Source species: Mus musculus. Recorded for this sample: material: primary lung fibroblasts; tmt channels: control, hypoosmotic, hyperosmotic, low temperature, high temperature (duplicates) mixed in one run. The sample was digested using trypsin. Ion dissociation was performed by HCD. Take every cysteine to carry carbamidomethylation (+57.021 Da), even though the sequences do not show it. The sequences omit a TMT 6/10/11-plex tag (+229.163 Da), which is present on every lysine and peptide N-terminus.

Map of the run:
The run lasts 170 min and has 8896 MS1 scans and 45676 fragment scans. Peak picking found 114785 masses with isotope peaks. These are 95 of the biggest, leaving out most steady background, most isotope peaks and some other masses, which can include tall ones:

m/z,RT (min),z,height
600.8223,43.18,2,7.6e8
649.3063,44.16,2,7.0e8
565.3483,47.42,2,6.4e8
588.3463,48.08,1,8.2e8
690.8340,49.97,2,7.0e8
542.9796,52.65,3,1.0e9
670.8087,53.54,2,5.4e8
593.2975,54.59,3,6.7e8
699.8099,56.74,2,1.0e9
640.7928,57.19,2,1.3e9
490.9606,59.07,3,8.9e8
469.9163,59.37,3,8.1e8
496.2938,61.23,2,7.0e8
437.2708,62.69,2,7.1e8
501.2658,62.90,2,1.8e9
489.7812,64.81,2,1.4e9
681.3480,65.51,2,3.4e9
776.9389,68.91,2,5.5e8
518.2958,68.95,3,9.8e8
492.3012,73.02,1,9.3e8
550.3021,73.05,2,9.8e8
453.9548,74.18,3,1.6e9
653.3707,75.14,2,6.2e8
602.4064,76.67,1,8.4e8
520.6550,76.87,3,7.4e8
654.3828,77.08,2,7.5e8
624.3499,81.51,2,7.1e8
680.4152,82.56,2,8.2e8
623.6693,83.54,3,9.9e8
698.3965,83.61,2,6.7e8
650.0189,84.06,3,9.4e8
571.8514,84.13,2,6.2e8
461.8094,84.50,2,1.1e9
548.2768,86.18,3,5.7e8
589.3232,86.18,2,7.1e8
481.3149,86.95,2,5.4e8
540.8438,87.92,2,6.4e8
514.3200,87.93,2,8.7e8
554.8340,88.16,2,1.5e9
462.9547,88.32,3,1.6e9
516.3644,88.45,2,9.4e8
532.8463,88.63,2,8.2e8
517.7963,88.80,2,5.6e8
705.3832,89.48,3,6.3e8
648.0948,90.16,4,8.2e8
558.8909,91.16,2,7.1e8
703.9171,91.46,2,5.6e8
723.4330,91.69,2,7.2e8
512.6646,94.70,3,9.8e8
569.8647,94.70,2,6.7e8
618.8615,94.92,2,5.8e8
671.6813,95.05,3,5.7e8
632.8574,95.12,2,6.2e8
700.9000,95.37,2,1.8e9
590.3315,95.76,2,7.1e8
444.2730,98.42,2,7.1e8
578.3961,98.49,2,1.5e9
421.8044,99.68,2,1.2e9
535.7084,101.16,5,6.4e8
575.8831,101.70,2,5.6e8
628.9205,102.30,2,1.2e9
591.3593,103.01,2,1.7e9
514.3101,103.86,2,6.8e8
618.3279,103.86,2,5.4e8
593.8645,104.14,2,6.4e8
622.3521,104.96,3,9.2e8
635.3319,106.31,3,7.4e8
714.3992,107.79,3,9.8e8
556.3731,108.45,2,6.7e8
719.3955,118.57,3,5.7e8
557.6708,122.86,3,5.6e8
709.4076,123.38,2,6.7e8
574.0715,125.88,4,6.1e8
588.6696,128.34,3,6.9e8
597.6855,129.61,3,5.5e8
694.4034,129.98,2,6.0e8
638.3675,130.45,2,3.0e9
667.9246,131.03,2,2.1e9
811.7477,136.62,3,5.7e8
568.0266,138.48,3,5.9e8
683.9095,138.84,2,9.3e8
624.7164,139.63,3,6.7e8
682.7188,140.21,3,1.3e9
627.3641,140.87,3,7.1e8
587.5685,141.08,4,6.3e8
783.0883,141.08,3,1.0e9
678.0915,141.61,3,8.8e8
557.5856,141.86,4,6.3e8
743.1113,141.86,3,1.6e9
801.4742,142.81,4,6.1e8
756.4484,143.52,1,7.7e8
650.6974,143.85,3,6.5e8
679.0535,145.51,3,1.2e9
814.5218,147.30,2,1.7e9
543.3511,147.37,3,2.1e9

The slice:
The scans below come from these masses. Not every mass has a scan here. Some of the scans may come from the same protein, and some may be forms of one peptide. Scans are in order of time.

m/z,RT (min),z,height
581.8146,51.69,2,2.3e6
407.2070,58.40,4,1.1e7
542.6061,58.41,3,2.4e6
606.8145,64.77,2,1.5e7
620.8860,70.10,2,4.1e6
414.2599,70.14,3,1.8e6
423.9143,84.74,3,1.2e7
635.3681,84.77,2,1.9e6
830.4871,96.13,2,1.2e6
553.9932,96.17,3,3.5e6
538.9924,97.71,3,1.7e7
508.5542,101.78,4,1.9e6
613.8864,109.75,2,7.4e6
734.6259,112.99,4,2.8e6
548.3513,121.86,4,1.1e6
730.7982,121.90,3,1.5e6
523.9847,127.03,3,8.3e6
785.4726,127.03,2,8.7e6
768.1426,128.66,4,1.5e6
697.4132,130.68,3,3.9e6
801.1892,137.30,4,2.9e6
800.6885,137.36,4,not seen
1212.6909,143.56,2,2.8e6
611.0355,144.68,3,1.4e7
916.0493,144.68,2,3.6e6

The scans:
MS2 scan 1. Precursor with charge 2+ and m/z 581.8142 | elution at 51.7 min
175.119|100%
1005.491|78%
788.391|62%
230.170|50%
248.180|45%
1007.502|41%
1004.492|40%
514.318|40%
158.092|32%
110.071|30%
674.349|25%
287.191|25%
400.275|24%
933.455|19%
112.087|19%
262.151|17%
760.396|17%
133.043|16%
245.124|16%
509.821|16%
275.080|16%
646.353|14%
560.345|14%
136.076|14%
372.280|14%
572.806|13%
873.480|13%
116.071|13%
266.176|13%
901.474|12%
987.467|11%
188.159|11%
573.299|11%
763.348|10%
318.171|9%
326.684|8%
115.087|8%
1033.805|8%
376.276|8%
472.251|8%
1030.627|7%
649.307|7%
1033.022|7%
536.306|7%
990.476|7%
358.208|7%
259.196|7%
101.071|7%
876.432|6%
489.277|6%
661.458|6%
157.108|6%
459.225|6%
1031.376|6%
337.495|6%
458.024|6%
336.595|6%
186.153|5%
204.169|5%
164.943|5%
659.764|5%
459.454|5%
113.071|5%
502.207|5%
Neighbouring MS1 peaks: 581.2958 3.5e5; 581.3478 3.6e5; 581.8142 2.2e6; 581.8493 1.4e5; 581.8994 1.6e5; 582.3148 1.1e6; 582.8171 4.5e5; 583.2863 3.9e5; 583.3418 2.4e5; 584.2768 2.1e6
Plausible peptides:
1. GLNCNLSR, probability 99%
Source protein: G-protein coupled receptor 39 (Gpr39, Q5U431)
Assigned peaks:
y1: 175.119
y2: 262.151
y4: 489.277
y5: 649.307
y6: 763.348
y7: 876.432
b1: 287.191
b2: 400.275
b3: 514.318
b4: 674.349
b5: 788.391
b6: 901.474
y1-H2O: 157.108
y1-NH3: 158.092
y2-NH3: 245.124
y3-NH3: 358.208
y4-NH3: 472.251
a1: 259.196
a2: 372.280
a4: 646.353
a5: 760.396
a6: 873.480
prec-H2O++: 572.806
prec-NH3++: 573.299
internal NC: 275.080
internal LNCN: 502.207
imm(R-NH3): 112.087
imm(C(cam)): 133.043
intact tag: 230.170

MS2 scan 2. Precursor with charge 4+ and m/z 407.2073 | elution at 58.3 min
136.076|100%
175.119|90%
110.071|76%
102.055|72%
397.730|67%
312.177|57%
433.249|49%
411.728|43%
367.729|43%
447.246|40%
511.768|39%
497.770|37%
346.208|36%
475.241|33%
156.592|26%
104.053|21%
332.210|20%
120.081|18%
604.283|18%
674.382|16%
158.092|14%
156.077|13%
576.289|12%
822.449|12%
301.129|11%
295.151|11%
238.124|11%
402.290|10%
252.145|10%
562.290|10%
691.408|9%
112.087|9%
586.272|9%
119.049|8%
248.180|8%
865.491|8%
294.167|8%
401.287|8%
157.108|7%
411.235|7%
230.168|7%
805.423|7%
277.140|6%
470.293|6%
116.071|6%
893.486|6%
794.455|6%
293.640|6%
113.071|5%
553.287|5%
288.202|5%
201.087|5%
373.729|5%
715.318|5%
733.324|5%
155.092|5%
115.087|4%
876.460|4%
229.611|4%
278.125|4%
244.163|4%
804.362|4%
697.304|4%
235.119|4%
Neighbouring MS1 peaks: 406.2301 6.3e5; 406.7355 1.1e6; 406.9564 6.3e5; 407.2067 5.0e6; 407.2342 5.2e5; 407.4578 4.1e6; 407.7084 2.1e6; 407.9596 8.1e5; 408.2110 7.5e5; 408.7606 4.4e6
Plausible peptides:
1. RTFGMAEEYHR, probability 99%
Source protein: Nuclear pore complex protein Nup93 (Nup93, Q8BJ71)
Assigned peaks:
y1: 175.119
y2: 312.177
y2++: 156.592
y3: 475.241
y3++: 238.124
y4: 604.283
y5: 733.324
y6: 804.362
b2++: 244.163
b4: 691.408
b4++: 346.208
b5: 822.449
b5++: 411.728
b6: 893.486
b6++: 447.246
b7++: 511.768
b8++: 576.289
y1-H2O: 157.108
y1-NH3: 158.092
y2-H2O: 294.167
y2-NH3: 295.151
y3-NH3++: 229.611
y4-H2O: 586.272
y4-H2O++: 293.640
y5-H2O: 715.318
b2-NH3: 470.293
b4-NH3: 674.382
b5-NH3: 805.423
b6-NH3: 876.460
a5: 794.455
a6: 865.491
internal AE: 201.087
internal YH: 301.129
imm(E): 102.055
imm(M): 104.053
imm(H): 110.071
imm(R-NH3): 112.087
imm(F): 120.081
imm(Y): 136.076
intact tag: 230.168

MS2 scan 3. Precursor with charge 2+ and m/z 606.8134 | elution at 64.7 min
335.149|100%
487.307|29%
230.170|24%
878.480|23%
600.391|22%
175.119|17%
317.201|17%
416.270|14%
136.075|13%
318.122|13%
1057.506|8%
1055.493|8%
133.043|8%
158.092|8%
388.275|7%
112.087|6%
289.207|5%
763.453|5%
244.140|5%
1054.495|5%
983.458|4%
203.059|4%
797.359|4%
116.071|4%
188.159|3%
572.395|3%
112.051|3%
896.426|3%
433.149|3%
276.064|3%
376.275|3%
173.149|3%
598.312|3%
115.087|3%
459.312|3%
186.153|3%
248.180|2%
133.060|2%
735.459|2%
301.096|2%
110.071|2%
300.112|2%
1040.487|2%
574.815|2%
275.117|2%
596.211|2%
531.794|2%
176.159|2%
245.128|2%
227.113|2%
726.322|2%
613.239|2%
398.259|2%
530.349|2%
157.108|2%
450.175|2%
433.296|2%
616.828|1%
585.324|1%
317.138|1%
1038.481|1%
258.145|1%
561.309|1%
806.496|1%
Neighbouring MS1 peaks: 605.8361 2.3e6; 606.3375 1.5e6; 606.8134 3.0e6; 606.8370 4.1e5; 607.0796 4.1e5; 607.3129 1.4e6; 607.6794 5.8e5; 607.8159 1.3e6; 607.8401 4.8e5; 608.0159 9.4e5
Plausible peptides:
1. SVALYDCR, probability 99%
Source protein: Periodic tryptophan protein 1 homolog (Pwp1, Q99LL5)
Assigned peaks:
y1: 175.119
y2: 335.149
y3: 450.175
y4: 613.239
y5: 726.322
y6: 797.359
y7: 896.426
b1: 317.201
b2: 416.270
b3: 487.307
b4: 600.391
b5: 763.453
b6: 878.480
y1-H2O: 157.108
y1-NH3: 158.092
y2-H2O: 317.138
y2-NH3: 318.122
y3-NH3: 433.149
y4-NH3: 596.211
b2-H2O: 398.259
a1: 289.207
a2: 388.275
a3: 459.312
a4: 572.395
a5: 735.459
internal DC: 276.064
imm(R-NH3): 112.087
imm(C(cam)): 133.043
imm(Y): 136.075
intact tag: 230.170

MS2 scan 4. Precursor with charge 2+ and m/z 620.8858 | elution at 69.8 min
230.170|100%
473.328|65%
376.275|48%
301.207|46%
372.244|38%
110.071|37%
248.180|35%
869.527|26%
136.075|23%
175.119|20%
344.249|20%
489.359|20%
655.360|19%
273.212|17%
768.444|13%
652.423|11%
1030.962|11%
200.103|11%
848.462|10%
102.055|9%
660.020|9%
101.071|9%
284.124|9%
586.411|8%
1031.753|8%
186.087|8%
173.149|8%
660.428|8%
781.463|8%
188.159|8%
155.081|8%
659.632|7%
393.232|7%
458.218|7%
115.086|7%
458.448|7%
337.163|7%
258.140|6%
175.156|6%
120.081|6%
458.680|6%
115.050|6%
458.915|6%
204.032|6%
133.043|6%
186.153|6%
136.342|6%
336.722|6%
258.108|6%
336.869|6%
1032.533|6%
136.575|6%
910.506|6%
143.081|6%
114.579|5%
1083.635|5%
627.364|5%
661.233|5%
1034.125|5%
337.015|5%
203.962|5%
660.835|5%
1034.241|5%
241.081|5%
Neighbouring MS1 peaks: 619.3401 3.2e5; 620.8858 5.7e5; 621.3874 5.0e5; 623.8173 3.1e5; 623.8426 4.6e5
Plausible peptides:
1. AAPGELPK, probability 99%
Source protein: Kinesin-like protein KIF3C (Kif3c, O35066)
Assigned peaks:
y1: 376.275
y2: 473.328
y3: 586.411
y6: 869.527
b1: 301.207
b2: 372.244
b5: 655.360
b6: 768.444
a1: 273.212
a2: 344.249
a5: 627.364
internal PGE: 284.124
imm(E): 102.055
intact tag: 230.170

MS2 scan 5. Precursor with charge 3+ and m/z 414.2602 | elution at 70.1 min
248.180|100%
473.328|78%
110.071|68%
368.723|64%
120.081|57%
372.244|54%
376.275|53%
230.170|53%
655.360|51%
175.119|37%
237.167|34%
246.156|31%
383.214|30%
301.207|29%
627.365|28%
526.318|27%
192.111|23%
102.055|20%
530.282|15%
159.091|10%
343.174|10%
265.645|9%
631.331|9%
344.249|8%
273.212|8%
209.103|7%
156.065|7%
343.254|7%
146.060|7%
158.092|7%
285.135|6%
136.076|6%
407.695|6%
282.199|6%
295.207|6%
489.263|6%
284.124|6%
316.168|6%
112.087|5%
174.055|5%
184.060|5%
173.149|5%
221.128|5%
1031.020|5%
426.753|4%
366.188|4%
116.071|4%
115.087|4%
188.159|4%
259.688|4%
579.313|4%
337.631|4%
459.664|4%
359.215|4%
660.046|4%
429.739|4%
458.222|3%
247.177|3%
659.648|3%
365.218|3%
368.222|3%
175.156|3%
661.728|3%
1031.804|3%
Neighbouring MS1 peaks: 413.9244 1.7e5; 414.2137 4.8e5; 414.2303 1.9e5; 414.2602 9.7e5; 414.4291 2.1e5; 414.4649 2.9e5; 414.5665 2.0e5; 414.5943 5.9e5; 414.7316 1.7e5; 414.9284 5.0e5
The same neutral mass as scan 4, at another charge and at about the same time. Shared peaks include scan 4's b1, b2, b5, y1 and y2.
Plausible peptides:
1. AAPGELPK, probability 98%
Source protein: Kinesin-like protein KIF3C (Kif3c, O35066)
Assigned peaks:
y1: 376.275
y2: 473.328
y2++: 237.167
b1: 301.207
b2: 372.244
b4: 526.318
b5: 655.360
y6-NH3++: 426.753
a1: 273.212
a2: 344.249
a5: 627.365
internal PGE: 284.124
imm(E): 102.055
intact tag: 230.170

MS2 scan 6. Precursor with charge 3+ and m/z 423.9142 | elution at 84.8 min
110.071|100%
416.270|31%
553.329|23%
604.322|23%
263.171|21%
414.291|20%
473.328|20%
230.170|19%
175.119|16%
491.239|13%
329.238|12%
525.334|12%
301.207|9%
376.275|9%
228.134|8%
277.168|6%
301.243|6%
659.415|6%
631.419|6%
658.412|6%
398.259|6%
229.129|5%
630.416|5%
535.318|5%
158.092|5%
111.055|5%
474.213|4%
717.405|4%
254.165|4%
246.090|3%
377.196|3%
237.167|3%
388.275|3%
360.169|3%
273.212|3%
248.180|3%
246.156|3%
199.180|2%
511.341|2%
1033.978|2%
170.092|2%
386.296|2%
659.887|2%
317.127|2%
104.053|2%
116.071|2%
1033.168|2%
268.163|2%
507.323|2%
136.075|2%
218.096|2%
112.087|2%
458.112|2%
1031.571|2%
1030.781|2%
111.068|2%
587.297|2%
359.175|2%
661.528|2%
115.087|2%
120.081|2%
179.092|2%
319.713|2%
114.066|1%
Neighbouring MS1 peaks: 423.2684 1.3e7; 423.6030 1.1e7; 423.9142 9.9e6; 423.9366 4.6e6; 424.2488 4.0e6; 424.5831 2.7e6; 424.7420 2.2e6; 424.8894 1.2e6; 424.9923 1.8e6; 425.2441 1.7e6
Plausible peptides:
1. VSHILNMAR, probability 99%
Source protein: Protein phosphatase Slingshot homolog 3 (Ssh3, Q8K330)
Assigned peaks:
y1: 175.119
y2: 246.156
y3: 377.196
y4: 491.239
y5: 604.322
y6: 717.405
b1: 329.238
b2: 416.270
b3: 553.329
b3++: 277.168
y1-NH3: 158.092
y2-NH3: 229.129
y3-NH3: 360.169
y4-NH3: 474.213
y5-NH3: 587.297
b2-H2O: 398.259
b3-H2O: 535.318
b3-H2O++: 268.163
a1: 301.243
a2: 388.275
a3: 525.334
internal NM-CO: 218.096
internal LN: 228.134
internal NM: 246.090
internal NMA: 317.127
internal LNM: 359.175
imm(M): 104.053
imm(H): 110.071
imm(R-NH3): 112.087
intact tag: 230.170

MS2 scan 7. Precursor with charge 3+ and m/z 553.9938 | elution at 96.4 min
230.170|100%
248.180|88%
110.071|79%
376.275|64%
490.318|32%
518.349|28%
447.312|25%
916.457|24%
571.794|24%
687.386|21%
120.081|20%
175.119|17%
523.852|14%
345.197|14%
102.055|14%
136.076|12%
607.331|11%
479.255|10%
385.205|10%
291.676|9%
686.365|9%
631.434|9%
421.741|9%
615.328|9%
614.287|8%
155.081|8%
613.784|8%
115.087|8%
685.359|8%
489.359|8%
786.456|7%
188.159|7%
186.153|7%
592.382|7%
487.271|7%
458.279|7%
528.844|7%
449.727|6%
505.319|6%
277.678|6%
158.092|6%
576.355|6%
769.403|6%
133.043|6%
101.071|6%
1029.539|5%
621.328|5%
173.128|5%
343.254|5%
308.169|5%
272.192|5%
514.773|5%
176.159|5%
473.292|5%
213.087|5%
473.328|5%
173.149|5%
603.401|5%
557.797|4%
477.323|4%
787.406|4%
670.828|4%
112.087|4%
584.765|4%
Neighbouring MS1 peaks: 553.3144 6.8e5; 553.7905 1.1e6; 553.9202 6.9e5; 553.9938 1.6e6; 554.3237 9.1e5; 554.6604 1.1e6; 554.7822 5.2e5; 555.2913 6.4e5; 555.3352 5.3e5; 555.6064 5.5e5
Plausible peptides:
1. EQQATELLAAK, probability 99%
Source protein: Kinesin-like protein KIF3C (Kif3c, O35066)
Assigned peaks:
y1: 376.275
y2: 447.312
y3: 518.349
y4: 631.434
b2: 487.271
b3: 615.328
b4: 686.365
b6: 916.457
b7: 1029.539
b5-H2O: 769.403
imm(Q): 101.071
imm(E): 102.055
intact tag: 230.170

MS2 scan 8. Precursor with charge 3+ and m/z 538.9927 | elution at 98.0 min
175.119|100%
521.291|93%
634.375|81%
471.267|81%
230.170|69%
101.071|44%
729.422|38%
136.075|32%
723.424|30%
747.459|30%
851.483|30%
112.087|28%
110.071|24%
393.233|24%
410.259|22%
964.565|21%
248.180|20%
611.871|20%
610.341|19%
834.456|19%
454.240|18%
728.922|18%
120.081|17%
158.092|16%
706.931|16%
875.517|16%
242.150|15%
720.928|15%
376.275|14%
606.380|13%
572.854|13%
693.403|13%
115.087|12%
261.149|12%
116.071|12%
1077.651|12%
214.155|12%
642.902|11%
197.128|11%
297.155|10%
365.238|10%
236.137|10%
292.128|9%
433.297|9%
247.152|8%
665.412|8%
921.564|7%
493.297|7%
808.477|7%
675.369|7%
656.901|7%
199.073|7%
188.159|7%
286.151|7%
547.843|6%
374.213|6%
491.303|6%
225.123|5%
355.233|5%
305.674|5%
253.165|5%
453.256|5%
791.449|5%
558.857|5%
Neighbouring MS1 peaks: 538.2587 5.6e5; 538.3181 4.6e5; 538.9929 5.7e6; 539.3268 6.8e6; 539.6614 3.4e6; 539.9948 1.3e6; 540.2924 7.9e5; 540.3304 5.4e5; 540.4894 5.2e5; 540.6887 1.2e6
Plausible peptides:
1. YQLLQLRPAQR, probability 99%
Source protein: N-alpha-acetyltransferase 15, NatA auxiliary subunit (Naa15, Q80UM3)
Assigned peaks:
y1: 175.119
y3: 374.213
y4: 471.267
y4++: 236.137
y8++: 491.303
y9++: 547.843
y10++: 611.871
b1: 393.233
b2: 521.291
b3: 634.375
b4: 747.459
b5: 875.517
b7++: 572.854
b9++: 656.901
b10++: 720.928
y1-NH3: 158.092
y2-NH3: 286.151
y4-H2O: 453.256
y4-NH3: 454.240
y5-NH3: 610.341
y5-NH3++: 305.674
y6-NH3: 723.424
y7-NH3: 851.483
y8-NH3: 964.565
y9-NH3: 1077.651
a1: 365.238
a2: 493.297
a3: 606.380
internal QL-CO: 214.155
internal QL: 242.150
internal PAQ: 297.155
internal QLL: 355.233
imm(Q): 101.071
imm(R-NH3): 112.087
imm(Y): 136.075
intact tag: 230.170

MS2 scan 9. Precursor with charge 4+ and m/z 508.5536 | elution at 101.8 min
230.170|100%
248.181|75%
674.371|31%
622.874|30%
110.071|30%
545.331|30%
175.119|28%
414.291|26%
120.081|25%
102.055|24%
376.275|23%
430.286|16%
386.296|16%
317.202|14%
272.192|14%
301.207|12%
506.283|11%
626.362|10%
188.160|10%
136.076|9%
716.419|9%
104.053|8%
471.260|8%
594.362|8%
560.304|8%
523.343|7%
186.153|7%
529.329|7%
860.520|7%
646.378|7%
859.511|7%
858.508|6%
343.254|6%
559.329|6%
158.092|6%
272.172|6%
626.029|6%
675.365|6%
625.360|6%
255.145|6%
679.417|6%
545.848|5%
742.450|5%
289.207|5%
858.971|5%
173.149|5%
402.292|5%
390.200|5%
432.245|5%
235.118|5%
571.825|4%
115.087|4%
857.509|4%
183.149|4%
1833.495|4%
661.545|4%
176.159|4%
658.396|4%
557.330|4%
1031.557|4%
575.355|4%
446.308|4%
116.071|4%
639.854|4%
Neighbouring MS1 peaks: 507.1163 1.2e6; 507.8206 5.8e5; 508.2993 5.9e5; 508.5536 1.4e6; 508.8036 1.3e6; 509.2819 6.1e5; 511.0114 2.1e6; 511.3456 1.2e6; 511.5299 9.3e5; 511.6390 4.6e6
Plausible peptides:
1. ALMELGGGKPLPHPR, probability 99%
Source protein: Family with sequence similarity 171, member A1 (Fam171a1, A2ATK9)
Assigned peaks:
y1: 175.119
y2: 272.172
y4: 506.283
y6: 716.419
y9++: 594.362
y10++: 622.874
y11++: 679.417
b1: 301.207
b2: 414.291
b3: 545.331
b4: 674.371
b9++: 658.396
y1-NH3: 158.092
y2-NH3: 255.145
a2: 386.296
a4: 646.378
internal GGGK: 529.329
imm(E): 102.055
imm(M): 104.053
imm(H): 110.071
intact tag: 230.170

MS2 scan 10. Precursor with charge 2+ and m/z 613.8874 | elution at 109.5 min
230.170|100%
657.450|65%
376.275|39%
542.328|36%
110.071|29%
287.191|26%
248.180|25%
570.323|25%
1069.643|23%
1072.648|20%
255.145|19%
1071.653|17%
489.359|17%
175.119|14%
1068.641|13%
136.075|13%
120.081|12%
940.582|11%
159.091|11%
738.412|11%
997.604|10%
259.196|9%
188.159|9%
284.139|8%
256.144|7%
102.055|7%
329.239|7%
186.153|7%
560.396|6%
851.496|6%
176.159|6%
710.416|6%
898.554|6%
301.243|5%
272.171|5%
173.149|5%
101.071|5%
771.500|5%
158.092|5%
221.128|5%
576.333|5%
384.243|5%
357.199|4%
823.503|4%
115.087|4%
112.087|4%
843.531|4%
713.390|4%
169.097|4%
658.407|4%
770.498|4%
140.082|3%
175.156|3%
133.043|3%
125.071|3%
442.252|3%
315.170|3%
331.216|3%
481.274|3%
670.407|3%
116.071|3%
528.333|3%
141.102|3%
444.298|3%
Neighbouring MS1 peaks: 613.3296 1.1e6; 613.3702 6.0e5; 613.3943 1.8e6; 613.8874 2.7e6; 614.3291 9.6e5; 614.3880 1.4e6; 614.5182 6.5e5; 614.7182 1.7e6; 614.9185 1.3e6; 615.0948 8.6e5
Plausible peptides:
1. GPWPALK, probability 99%
Source protein: Protein phosphatase Slingshot homolog 3 (Ssh3, Q8K330)
Assigned peaks:
y1: 376.275
y2: 489.359
y3: 560.396
y4: 657.450
y5: 843.531
y6: 940.582
b1: 287.191
b2: 384.243
b3: 570.323
b5: 738.412
b6: 851.496
a1: 259.196
a3: 542.328
a5: 710.416
a6: 823.503
imm(W): 159.091
intact tag: 230.170

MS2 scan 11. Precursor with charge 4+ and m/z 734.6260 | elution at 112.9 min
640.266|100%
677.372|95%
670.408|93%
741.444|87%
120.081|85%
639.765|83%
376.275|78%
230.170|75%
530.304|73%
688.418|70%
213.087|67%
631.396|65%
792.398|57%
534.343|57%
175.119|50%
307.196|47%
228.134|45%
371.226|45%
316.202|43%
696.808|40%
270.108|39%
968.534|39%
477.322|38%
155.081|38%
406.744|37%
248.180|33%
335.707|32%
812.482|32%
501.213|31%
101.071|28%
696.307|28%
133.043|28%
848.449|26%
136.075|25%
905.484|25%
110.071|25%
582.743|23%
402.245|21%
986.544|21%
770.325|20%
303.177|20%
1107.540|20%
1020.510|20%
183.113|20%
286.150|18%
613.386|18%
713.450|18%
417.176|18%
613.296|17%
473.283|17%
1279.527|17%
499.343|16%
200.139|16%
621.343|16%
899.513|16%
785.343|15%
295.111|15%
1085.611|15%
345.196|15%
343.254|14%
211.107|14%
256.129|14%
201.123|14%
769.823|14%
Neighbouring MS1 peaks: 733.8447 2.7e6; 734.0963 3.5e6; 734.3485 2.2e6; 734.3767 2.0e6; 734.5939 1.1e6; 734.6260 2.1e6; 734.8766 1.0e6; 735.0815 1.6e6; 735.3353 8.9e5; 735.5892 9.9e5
Plausible peptides:
1. IGVGGGAASSVQVQGDNTSDLDFGAVQR as its M+1 isotope, probability 98%
Source protein: Phosphoribosylformylglycinamidine synthase (Pfas, Q5SUR0)
Assigned peaks:
y1: 175.119
y2: 303.177
y3: 402.245
y4: 473.283
y5: 530.304
y6: 677.372
y7: 792.398
y8: 905.484
y9: 1020.510
y10: 1107.540
b1: 343.254
b3: 499.343
b5: 613.386
b6: 670.408
b7: 741.444
b8: 812.482
b9: 899.513
b10: 986.544
b11: 1085.611
y2-NH3: 286.150
b10-H2O: 968.534
a7: 713.450
internal GAV: 228.134
imm(Q): 101.071
imm(F): 120.081
intact tag: 230.170

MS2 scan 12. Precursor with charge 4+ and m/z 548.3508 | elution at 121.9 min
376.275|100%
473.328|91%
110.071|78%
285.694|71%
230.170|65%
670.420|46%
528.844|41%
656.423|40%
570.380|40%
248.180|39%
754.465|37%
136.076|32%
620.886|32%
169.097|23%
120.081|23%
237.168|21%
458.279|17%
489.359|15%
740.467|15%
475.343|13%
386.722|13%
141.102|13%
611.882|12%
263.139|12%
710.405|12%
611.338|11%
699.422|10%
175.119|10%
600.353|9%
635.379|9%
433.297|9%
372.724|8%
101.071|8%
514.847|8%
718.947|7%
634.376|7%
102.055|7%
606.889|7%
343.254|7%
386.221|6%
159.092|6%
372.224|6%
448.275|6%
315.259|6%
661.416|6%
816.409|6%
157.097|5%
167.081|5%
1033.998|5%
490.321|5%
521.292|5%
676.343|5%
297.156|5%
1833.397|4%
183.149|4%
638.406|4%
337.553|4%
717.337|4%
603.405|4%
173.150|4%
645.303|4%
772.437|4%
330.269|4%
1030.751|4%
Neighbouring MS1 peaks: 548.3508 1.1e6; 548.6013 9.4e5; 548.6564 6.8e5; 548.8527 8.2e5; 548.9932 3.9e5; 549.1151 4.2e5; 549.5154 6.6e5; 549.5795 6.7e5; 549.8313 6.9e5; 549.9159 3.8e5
Plausible peptides:
1. LDLQKPSVPAIPPK, probability 99%
Source protein: SH3 domain-containing kinase-binding protein 1 (Sh3kbp1, Q8R550)
Assigned peaks:
y1: 376.275
y2: 473.328
y2++: 237.168
y3: 570.380
y3++: 285.694
b1: 343.254
b2: 458.279
b4: 699.422
b5++: 528.844
b7++: 620.886
b8++: 670.420
b9++: 718.947
b10++: 754.465
b7-H2O++: 611.882
b8-H2O++: 661.416
a1: 315.259
internal PA-CO: 141.102
internal PA: 169.097
imm(Q): 101.071
intact tag: 230.170

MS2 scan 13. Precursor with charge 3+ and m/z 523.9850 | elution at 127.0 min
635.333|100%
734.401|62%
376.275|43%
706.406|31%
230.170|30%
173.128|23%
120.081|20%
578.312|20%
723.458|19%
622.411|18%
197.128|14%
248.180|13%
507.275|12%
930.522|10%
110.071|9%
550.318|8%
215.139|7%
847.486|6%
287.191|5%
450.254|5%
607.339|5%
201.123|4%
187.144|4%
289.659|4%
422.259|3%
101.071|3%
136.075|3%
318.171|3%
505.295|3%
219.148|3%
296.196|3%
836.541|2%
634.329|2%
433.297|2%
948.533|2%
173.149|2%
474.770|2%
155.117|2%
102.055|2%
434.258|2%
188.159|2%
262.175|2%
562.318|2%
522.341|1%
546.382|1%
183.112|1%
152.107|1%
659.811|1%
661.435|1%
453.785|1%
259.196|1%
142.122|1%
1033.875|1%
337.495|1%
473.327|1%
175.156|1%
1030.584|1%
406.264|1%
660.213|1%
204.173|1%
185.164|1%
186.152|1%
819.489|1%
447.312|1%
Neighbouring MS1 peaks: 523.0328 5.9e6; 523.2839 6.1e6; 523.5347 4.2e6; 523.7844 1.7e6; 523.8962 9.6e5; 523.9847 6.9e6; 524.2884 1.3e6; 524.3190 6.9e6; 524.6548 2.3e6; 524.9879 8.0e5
Plausible peptides:
1. GYGAGVITVFK, probability 99%
Source protein: ADP-ribosylhydrolase ARH3 (Adprs, Q8CG72)
Assigned peaks:
y1: 376.275
y2++: 262.175
y3: 622.411
y4: 723.458
y5: 836.541
b1: 287.191
b2: 450.254
b3: 507.275
b4: 578.312
b5: 635.333
b6: 734.401
b7: 847.486
b8: 948.533
b8-H2O: 930.522
a1: 259.196
a2: 422.259
a4: 550.318
a5: 607.339
a6: 706.406
a7: 819.489
internal TV-CO: 173.128
internal TV-H2O: 183.112
internal IT-CO: 187.144
internal IT-H2O: 197.128
internal TV: 201.123
internal IT: 215.139
imm(F): 120.081
imm(Y): 136.075
intact tag: 230.170

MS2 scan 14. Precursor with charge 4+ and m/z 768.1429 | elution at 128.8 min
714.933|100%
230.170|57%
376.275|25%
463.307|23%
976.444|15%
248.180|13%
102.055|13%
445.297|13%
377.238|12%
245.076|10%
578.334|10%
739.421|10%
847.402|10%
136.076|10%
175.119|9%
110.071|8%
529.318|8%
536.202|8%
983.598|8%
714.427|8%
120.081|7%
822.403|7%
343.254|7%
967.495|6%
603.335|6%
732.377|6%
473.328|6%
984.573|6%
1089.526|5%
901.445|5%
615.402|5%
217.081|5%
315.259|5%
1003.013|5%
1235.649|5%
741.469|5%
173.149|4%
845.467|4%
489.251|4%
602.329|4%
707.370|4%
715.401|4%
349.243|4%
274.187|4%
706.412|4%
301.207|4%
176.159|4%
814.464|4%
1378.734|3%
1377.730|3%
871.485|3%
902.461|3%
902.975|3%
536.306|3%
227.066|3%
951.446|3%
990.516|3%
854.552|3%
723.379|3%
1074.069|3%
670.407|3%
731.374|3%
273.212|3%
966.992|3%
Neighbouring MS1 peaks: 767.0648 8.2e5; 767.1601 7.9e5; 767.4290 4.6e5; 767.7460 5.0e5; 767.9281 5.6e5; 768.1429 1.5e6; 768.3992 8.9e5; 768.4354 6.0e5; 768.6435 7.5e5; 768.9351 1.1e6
Plausible peptides:
1. FPEEDEILEKDEALEDEDSK as its M+2 isotope, probability 99%
Source protein: Eukaryotic translation initiation factor 2 subunit 2 (Eif2s2, Q99L45)
Assigned peaks:
y1: 376.275
y2: 463.307
y3: 578.334
y4: 707.370
y5: 822.403
y6: 951.446
b1: 377.238
b3: 603.335
b4: 732.377
b5: 847.402
b6: 976.444
b7: 1089.526
b12++: 966.992
y2-H2O: 445.297
a1: 349.243
internal EKD: 602.329
internal EKDE: 731.374
imm(E): 102.055
imm(F): 120.081
intact tag: 230.170
b12++ iso1: 967.495

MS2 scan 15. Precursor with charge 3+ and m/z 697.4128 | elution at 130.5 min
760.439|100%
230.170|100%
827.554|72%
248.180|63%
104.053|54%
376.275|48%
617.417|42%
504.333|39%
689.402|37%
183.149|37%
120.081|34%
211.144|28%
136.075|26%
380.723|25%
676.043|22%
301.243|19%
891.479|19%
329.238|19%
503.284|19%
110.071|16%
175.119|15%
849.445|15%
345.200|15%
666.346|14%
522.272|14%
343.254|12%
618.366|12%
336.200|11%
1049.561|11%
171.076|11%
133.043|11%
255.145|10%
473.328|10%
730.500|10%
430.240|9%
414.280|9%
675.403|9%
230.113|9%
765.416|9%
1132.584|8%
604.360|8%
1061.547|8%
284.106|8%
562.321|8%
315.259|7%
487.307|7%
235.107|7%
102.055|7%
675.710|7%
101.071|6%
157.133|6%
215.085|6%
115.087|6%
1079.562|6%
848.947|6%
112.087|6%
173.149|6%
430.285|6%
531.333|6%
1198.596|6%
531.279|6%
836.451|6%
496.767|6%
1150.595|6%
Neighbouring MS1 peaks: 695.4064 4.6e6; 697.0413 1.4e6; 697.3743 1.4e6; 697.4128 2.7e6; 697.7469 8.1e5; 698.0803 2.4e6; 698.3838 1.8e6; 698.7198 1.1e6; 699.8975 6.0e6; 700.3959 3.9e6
Plausible peptides:
1. TVTSAAMTSALPIIQK, probability 98%
Source protein: Perilipin-2 (Plin2, P43883)
Assigned peaks:
y1: 376.275
y2: 504.333
y3: 617.417
y4: 730.500
y5: 827.554
y5++: 414.280
b2: 430.285
b3: 531.333
b4: 618.366
b5: 689.402
b6: 760.439
b7: 891.479
b9: 1079.562
b10: 1150.595
y2-NH3: 487.307
b9-H2O: 1061.547
b10-H2O: 1132.584
internal LP-CO: 183.149
internal LP: 211.144
internal SAA: 230.113
imm(Q): 101.071
imm(M): 104.053
intact tag: 230.170

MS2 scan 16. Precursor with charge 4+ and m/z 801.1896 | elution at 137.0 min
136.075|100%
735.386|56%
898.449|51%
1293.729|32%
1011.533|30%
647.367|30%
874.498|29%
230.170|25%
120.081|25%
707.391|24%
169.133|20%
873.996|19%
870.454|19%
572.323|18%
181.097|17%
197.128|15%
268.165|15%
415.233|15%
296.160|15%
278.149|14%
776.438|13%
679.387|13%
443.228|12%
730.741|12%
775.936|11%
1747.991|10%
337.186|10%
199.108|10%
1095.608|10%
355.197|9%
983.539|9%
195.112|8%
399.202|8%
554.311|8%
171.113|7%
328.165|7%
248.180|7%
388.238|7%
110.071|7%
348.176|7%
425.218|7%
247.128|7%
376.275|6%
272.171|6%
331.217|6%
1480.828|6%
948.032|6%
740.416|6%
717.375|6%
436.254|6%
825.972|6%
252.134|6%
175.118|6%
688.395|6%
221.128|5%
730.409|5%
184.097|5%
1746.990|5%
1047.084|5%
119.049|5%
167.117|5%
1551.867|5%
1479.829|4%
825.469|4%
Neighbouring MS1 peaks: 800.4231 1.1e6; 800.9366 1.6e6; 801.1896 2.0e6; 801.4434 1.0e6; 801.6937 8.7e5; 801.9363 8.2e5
Plausible peptides:
1. TGPSYYLPPTFPVASVPCKPGGPVPR as its M+2 isotope, probability 99%
Source protein: Phosphoribosylformylglycinamidine synthase (Pfas, Q5SUR0)
Assigned peaks:
y1: 175.118
y2: 272.171
y7: 679.387
y10: 1293.729
y10++: 647.367
y12: 1479.829
y12++: 740.416
y13++: 775.936
y14++: 825.469
y15: 1746.990
y15++: 873.996
y19+++: 730.409
b1: 331.217
b2: 388.238
b4: 572.323
b5: 735.386
b6: 898.449
b7: 1011.533
y11-NH3++: 688.395
b4-H2O: 554.311
b5-H2O: 717.375
a5: 707.391
a6: 870.454
a7: 983.539
internal PP-CO: 167.117
internal PV-CO: 169.133
internal VA: 171.113
internal PT-H2O: 181.097
internal PP: 195.112
internal PV: 197.128
internal PT: 199.108
internal PVA: 268.165
internal PPT-H2O: 278.149
internal PPT: 296.160
internal PVAS: 355.197
internal FPVA: 415.233
internal PPTF: 443.228
imm(F): 120.081
imm(Y): 136.075
intact tag: 230.170
y19+++ iso1: 730.741
y13++ iso1: 776.438
y14++ iso1: 825.972
y15++ iso1: 874.498
y12 iso1: 1480.828
y15 iso1: 1747.991

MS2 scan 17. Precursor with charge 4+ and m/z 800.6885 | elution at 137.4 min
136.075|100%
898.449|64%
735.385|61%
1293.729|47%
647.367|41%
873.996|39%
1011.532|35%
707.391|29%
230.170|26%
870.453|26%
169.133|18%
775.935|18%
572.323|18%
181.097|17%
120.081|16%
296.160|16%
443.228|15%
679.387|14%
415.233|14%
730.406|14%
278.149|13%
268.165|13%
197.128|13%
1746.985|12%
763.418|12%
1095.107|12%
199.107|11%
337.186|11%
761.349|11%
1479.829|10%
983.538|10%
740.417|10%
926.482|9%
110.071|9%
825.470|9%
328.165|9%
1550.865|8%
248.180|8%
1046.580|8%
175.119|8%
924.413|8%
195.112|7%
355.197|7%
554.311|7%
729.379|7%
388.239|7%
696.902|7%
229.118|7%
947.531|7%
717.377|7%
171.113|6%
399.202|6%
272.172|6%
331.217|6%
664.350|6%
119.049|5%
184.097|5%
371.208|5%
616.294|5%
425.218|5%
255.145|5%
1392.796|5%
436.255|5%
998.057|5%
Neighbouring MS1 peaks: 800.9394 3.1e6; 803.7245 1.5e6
Plausible peptides:
1. TGPSYYLPPTFPVASVPCKPGGPVPR, probability 99%
Source protein: Phosphoribosylformylglycinamidine synthase (Pfas, Q5SUR0)
Assigned peaks:
y1: 175.119
y2: 272.172
y7: 679.387
y10: 1293.729
y10++: 647.367
y11: 1392.796
y11++: 696.902
y12: 1479.829
y12++: 740.417
y13: 1550.865
y13++: 775.935
y14++: 825.470
y15: 1746.985
y15++: 873.996
y16++: 947.531
y17++: 998.057
y18++: 1046.580
y19++: 1095.107
y19+++: 730.406
b1: 331.217
b2: 388.239
b4: 572.323
b5: 735.385
b6: 898.449
b7: 1011.532
y2-NH3: 255.145
b4-H2O: 554.311
b5-H2O: 717.377
a5: 707.391
a6: 870.453
a7: 983.538
internal PV-CO: 169.133
internal VA: 171.113
internal PT-H2O: 181.097
internal PP: 195.112
internal PV: 197.128
internal PT: 199.107
internal PVA: 268.165
internal PPT-H2O: 278.149
internal PPT: 296.160
internal PVAS: 355.197
internal FPVA: 415.233
internal PPTF: 443.228
imm(F): 120.081
imm(Y): 136.075
intact tag: 230.170

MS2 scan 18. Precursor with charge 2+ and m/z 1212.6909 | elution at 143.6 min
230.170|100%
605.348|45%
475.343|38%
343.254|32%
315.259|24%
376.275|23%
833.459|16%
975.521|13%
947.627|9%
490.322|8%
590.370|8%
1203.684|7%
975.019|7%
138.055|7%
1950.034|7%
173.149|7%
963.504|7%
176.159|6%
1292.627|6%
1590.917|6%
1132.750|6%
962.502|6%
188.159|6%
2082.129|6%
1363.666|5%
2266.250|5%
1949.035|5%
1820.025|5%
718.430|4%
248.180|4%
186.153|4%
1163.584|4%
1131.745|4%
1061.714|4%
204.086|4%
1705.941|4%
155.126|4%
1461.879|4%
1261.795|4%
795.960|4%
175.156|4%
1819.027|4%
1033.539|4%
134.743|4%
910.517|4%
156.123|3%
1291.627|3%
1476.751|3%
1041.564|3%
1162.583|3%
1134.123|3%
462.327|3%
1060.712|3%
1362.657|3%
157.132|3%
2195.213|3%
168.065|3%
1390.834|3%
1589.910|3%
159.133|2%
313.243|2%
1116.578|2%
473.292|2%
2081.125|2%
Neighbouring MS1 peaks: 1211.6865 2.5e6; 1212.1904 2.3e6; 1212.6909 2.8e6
Plausible peptides:
1. IFDIDEAEEAIKDVK as its M+2 isotope, probability 99%
Source protein: Eukaryotic translation initiation factor 2 subunit 2 (Eif2s2, Q99L45)
Assigned peaks:
y1: 376.275
y2: 475.343
y3: 590.370
y4: 947.627
y5: 1060.712
y6: 1131.745
y10: 1589.910
b1: 343.254
b2: 490.322
b3: 605.348
b4: 718.430
b5: 833.459
b6: 962.502
b7: 1033.539
b8: 1162.583
b9: 1291.627
b10: 1362.657
a1: 315.259
a2: 462.327
internal KD: 473.292
intact tag: 230.170
b6 iso1: 963.504
y5 iso1: 1061.714
y6 iso1: 1132.750
b8 iso1: 1163.584
b9 iso1: 1292.627
b10 iso1: 1363.666
y10 iso1: 1590.917

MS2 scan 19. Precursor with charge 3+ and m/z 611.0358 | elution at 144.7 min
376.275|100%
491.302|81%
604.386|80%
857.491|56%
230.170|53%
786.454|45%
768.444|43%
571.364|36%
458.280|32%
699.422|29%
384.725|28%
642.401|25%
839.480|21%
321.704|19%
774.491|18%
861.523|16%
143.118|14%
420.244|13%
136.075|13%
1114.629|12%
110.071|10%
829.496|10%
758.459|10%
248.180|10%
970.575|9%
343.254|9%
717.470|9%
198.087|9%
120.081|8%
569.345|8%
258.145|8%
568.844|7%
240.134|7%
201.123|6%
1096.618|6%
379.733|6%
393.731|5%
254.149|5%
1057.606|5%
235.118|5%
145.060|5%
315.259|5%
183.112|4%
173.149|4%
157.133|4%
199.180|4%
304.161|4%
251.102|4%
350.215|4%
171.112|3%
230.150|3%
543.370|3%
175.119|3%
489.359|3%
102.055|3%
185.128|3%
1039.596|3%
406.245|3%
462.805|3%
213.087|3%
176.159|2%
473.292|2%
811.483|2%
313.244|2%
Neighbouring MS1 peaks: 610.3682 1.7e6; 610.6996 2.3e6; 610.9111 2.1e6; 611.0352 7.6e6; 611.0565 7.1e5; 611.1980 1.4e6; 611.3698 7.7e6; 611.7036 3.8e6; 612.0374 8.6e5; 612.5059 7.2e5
Plausible peptides:
1. IDLAGSALSGILDK, probability 99%
Source protein: SH3 domain-containing kinase-binding protein 1 (Sh3kbp1, Q8R550)
Assigned peaks:
y1: 376.275
y2: 491.302
y3: 604.386
y4: 717.470
y5: 774.491
y6: 861.523
b1: 343.254
b2: 458.280
b3: 571.364
b4: 642.401
b5: 699.422
b6: 786.454
b7: 857.491
b8: 970.575
b9: 1057.606
b10: 1114.629
y2-H2O: 473.292
b6-H2O: 768.444
b7-H2O: 839.480
b9-H2O: 1039.596
b10-H2O: 1096.618
a1: 315.259
a3: 543.370
a6: 758.459
a7: 829.496
internal GI-CO: 143.118
internal GS: 145.060
internal LA-CO: 157.133
internal GI: 171.112
internal LS-H2O: 183.112
internal LA: 185.128
internal LS: 201.123
internal LSG-H2O: 240.134
internal LSG: 258.145
intact tag: 230.170

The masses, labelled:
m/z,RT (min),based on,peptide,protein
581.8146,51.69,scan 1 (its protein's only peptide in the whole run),GLNCNLSR,Gpr39 (rests on one peptide)
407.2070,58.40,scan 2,RTFGMAEEYHR,Nup93
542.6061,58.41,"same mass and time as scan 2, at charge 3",RTFGMAEEYHR,Nup93
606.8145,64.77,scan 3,SVALYDCR,Pwp1
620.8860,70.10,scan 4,AAPGELPK,Kif3c
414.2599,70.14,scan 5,AAPGELPK,Kif3c
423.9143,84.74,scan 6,VSHILNMAR,Ssh3
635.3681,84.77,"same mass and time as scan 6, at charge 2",VSHILNMAR,Ssh3
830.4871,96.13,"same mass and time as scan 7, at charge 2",EQQATELLAAK,Kif3c
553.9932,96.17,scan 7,EQQATELLAAK,Kif3c
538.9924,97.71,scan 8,YQLLQLRPAQR,Naa15
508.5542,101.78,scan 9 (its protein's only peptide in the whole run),ALMELGGGKPLPHPR,Fam171a1 (rests on one peptide)
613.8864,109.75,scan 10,GPWPALK,Ssh3
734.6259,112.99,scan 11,IGVGGGAASSVQVQGDNTSDLDFGAVQR as its M+1 isotope,Pfas
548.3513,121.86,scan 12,LDLQKPSVPAIPPK,Sh3kbp1
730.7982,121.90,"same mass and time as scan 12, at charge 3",LDLQKPSVPAIPPK,Sh3kbp1
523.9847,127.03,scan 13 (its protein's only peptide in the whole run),GYGAGVITVFK,Adprs (rests on one peptide)
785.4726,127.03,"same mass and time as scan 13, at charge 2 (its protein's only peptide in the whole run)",GYGAGVITVFK,Adprs (rests on one peptide)
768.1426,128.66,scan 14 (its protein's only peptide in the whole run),FPEEDEILEKDEALEDEDSK as its M+2 isotope,Eif2s2 (rests on one peptide)
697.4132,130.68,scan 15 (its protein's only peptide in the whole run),TVTSAAMTSALPIIQK,Plin2 (rests on one peptide)
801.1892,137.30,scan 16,TGPSYYLPPTFPVASVPCKPGGPVPR as its M+2 isotope,Pfas
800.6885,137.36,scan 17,TGPSYYLPPTFPVASVPCKPGGPVPR,Pfas
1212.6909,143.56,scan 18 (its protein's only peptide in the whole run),IFDIDEAEEAIKDVK as its M+2 isotope,Eif2s2 (rests on one peptide)
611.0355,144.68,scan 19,IDLAGSALSGILDK,Sh3kbp1
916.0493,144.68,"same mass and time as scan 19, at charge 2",IDLAGSALSGILDK,Sh3kbp1

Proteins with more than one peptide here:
- Scans 4, 5 and 7: 2 peptides of Kinesin-like protein KIF3C (Kif3c, O35066). These scans cover residues 49-56 and 505-515 of its 796 residues.
- Scans 6 and 10: 2 peptides of Protein phosphatase Slingshot homolog 3 (Ssh3, Q8K330). These scans cover residues 352-360 and 584-590 of its 649 residues.
- Scans 11, 16 and 17: 2 peptides of Phosphoribosylformylglycinamidine synthase (Pfas, Q5SUR0). These scans cover residues 459-486 and 1038-1063 of its 1337 residues.
- Scans 12 and 19: 2 peptides of SH3 domain-containing kinase-binding protein 1 (Sh3kbp1, Q8R550). These scans cover residues 432-445 and 483-496 of its 709 residues.
- Scans 14 and 18: 2 peptides of Eukaryotic translation initiation factor 2 subunit 2 (Eif2s2, Q99L45). These scans cover residues 88-102 and 133-152 of its 331 residues.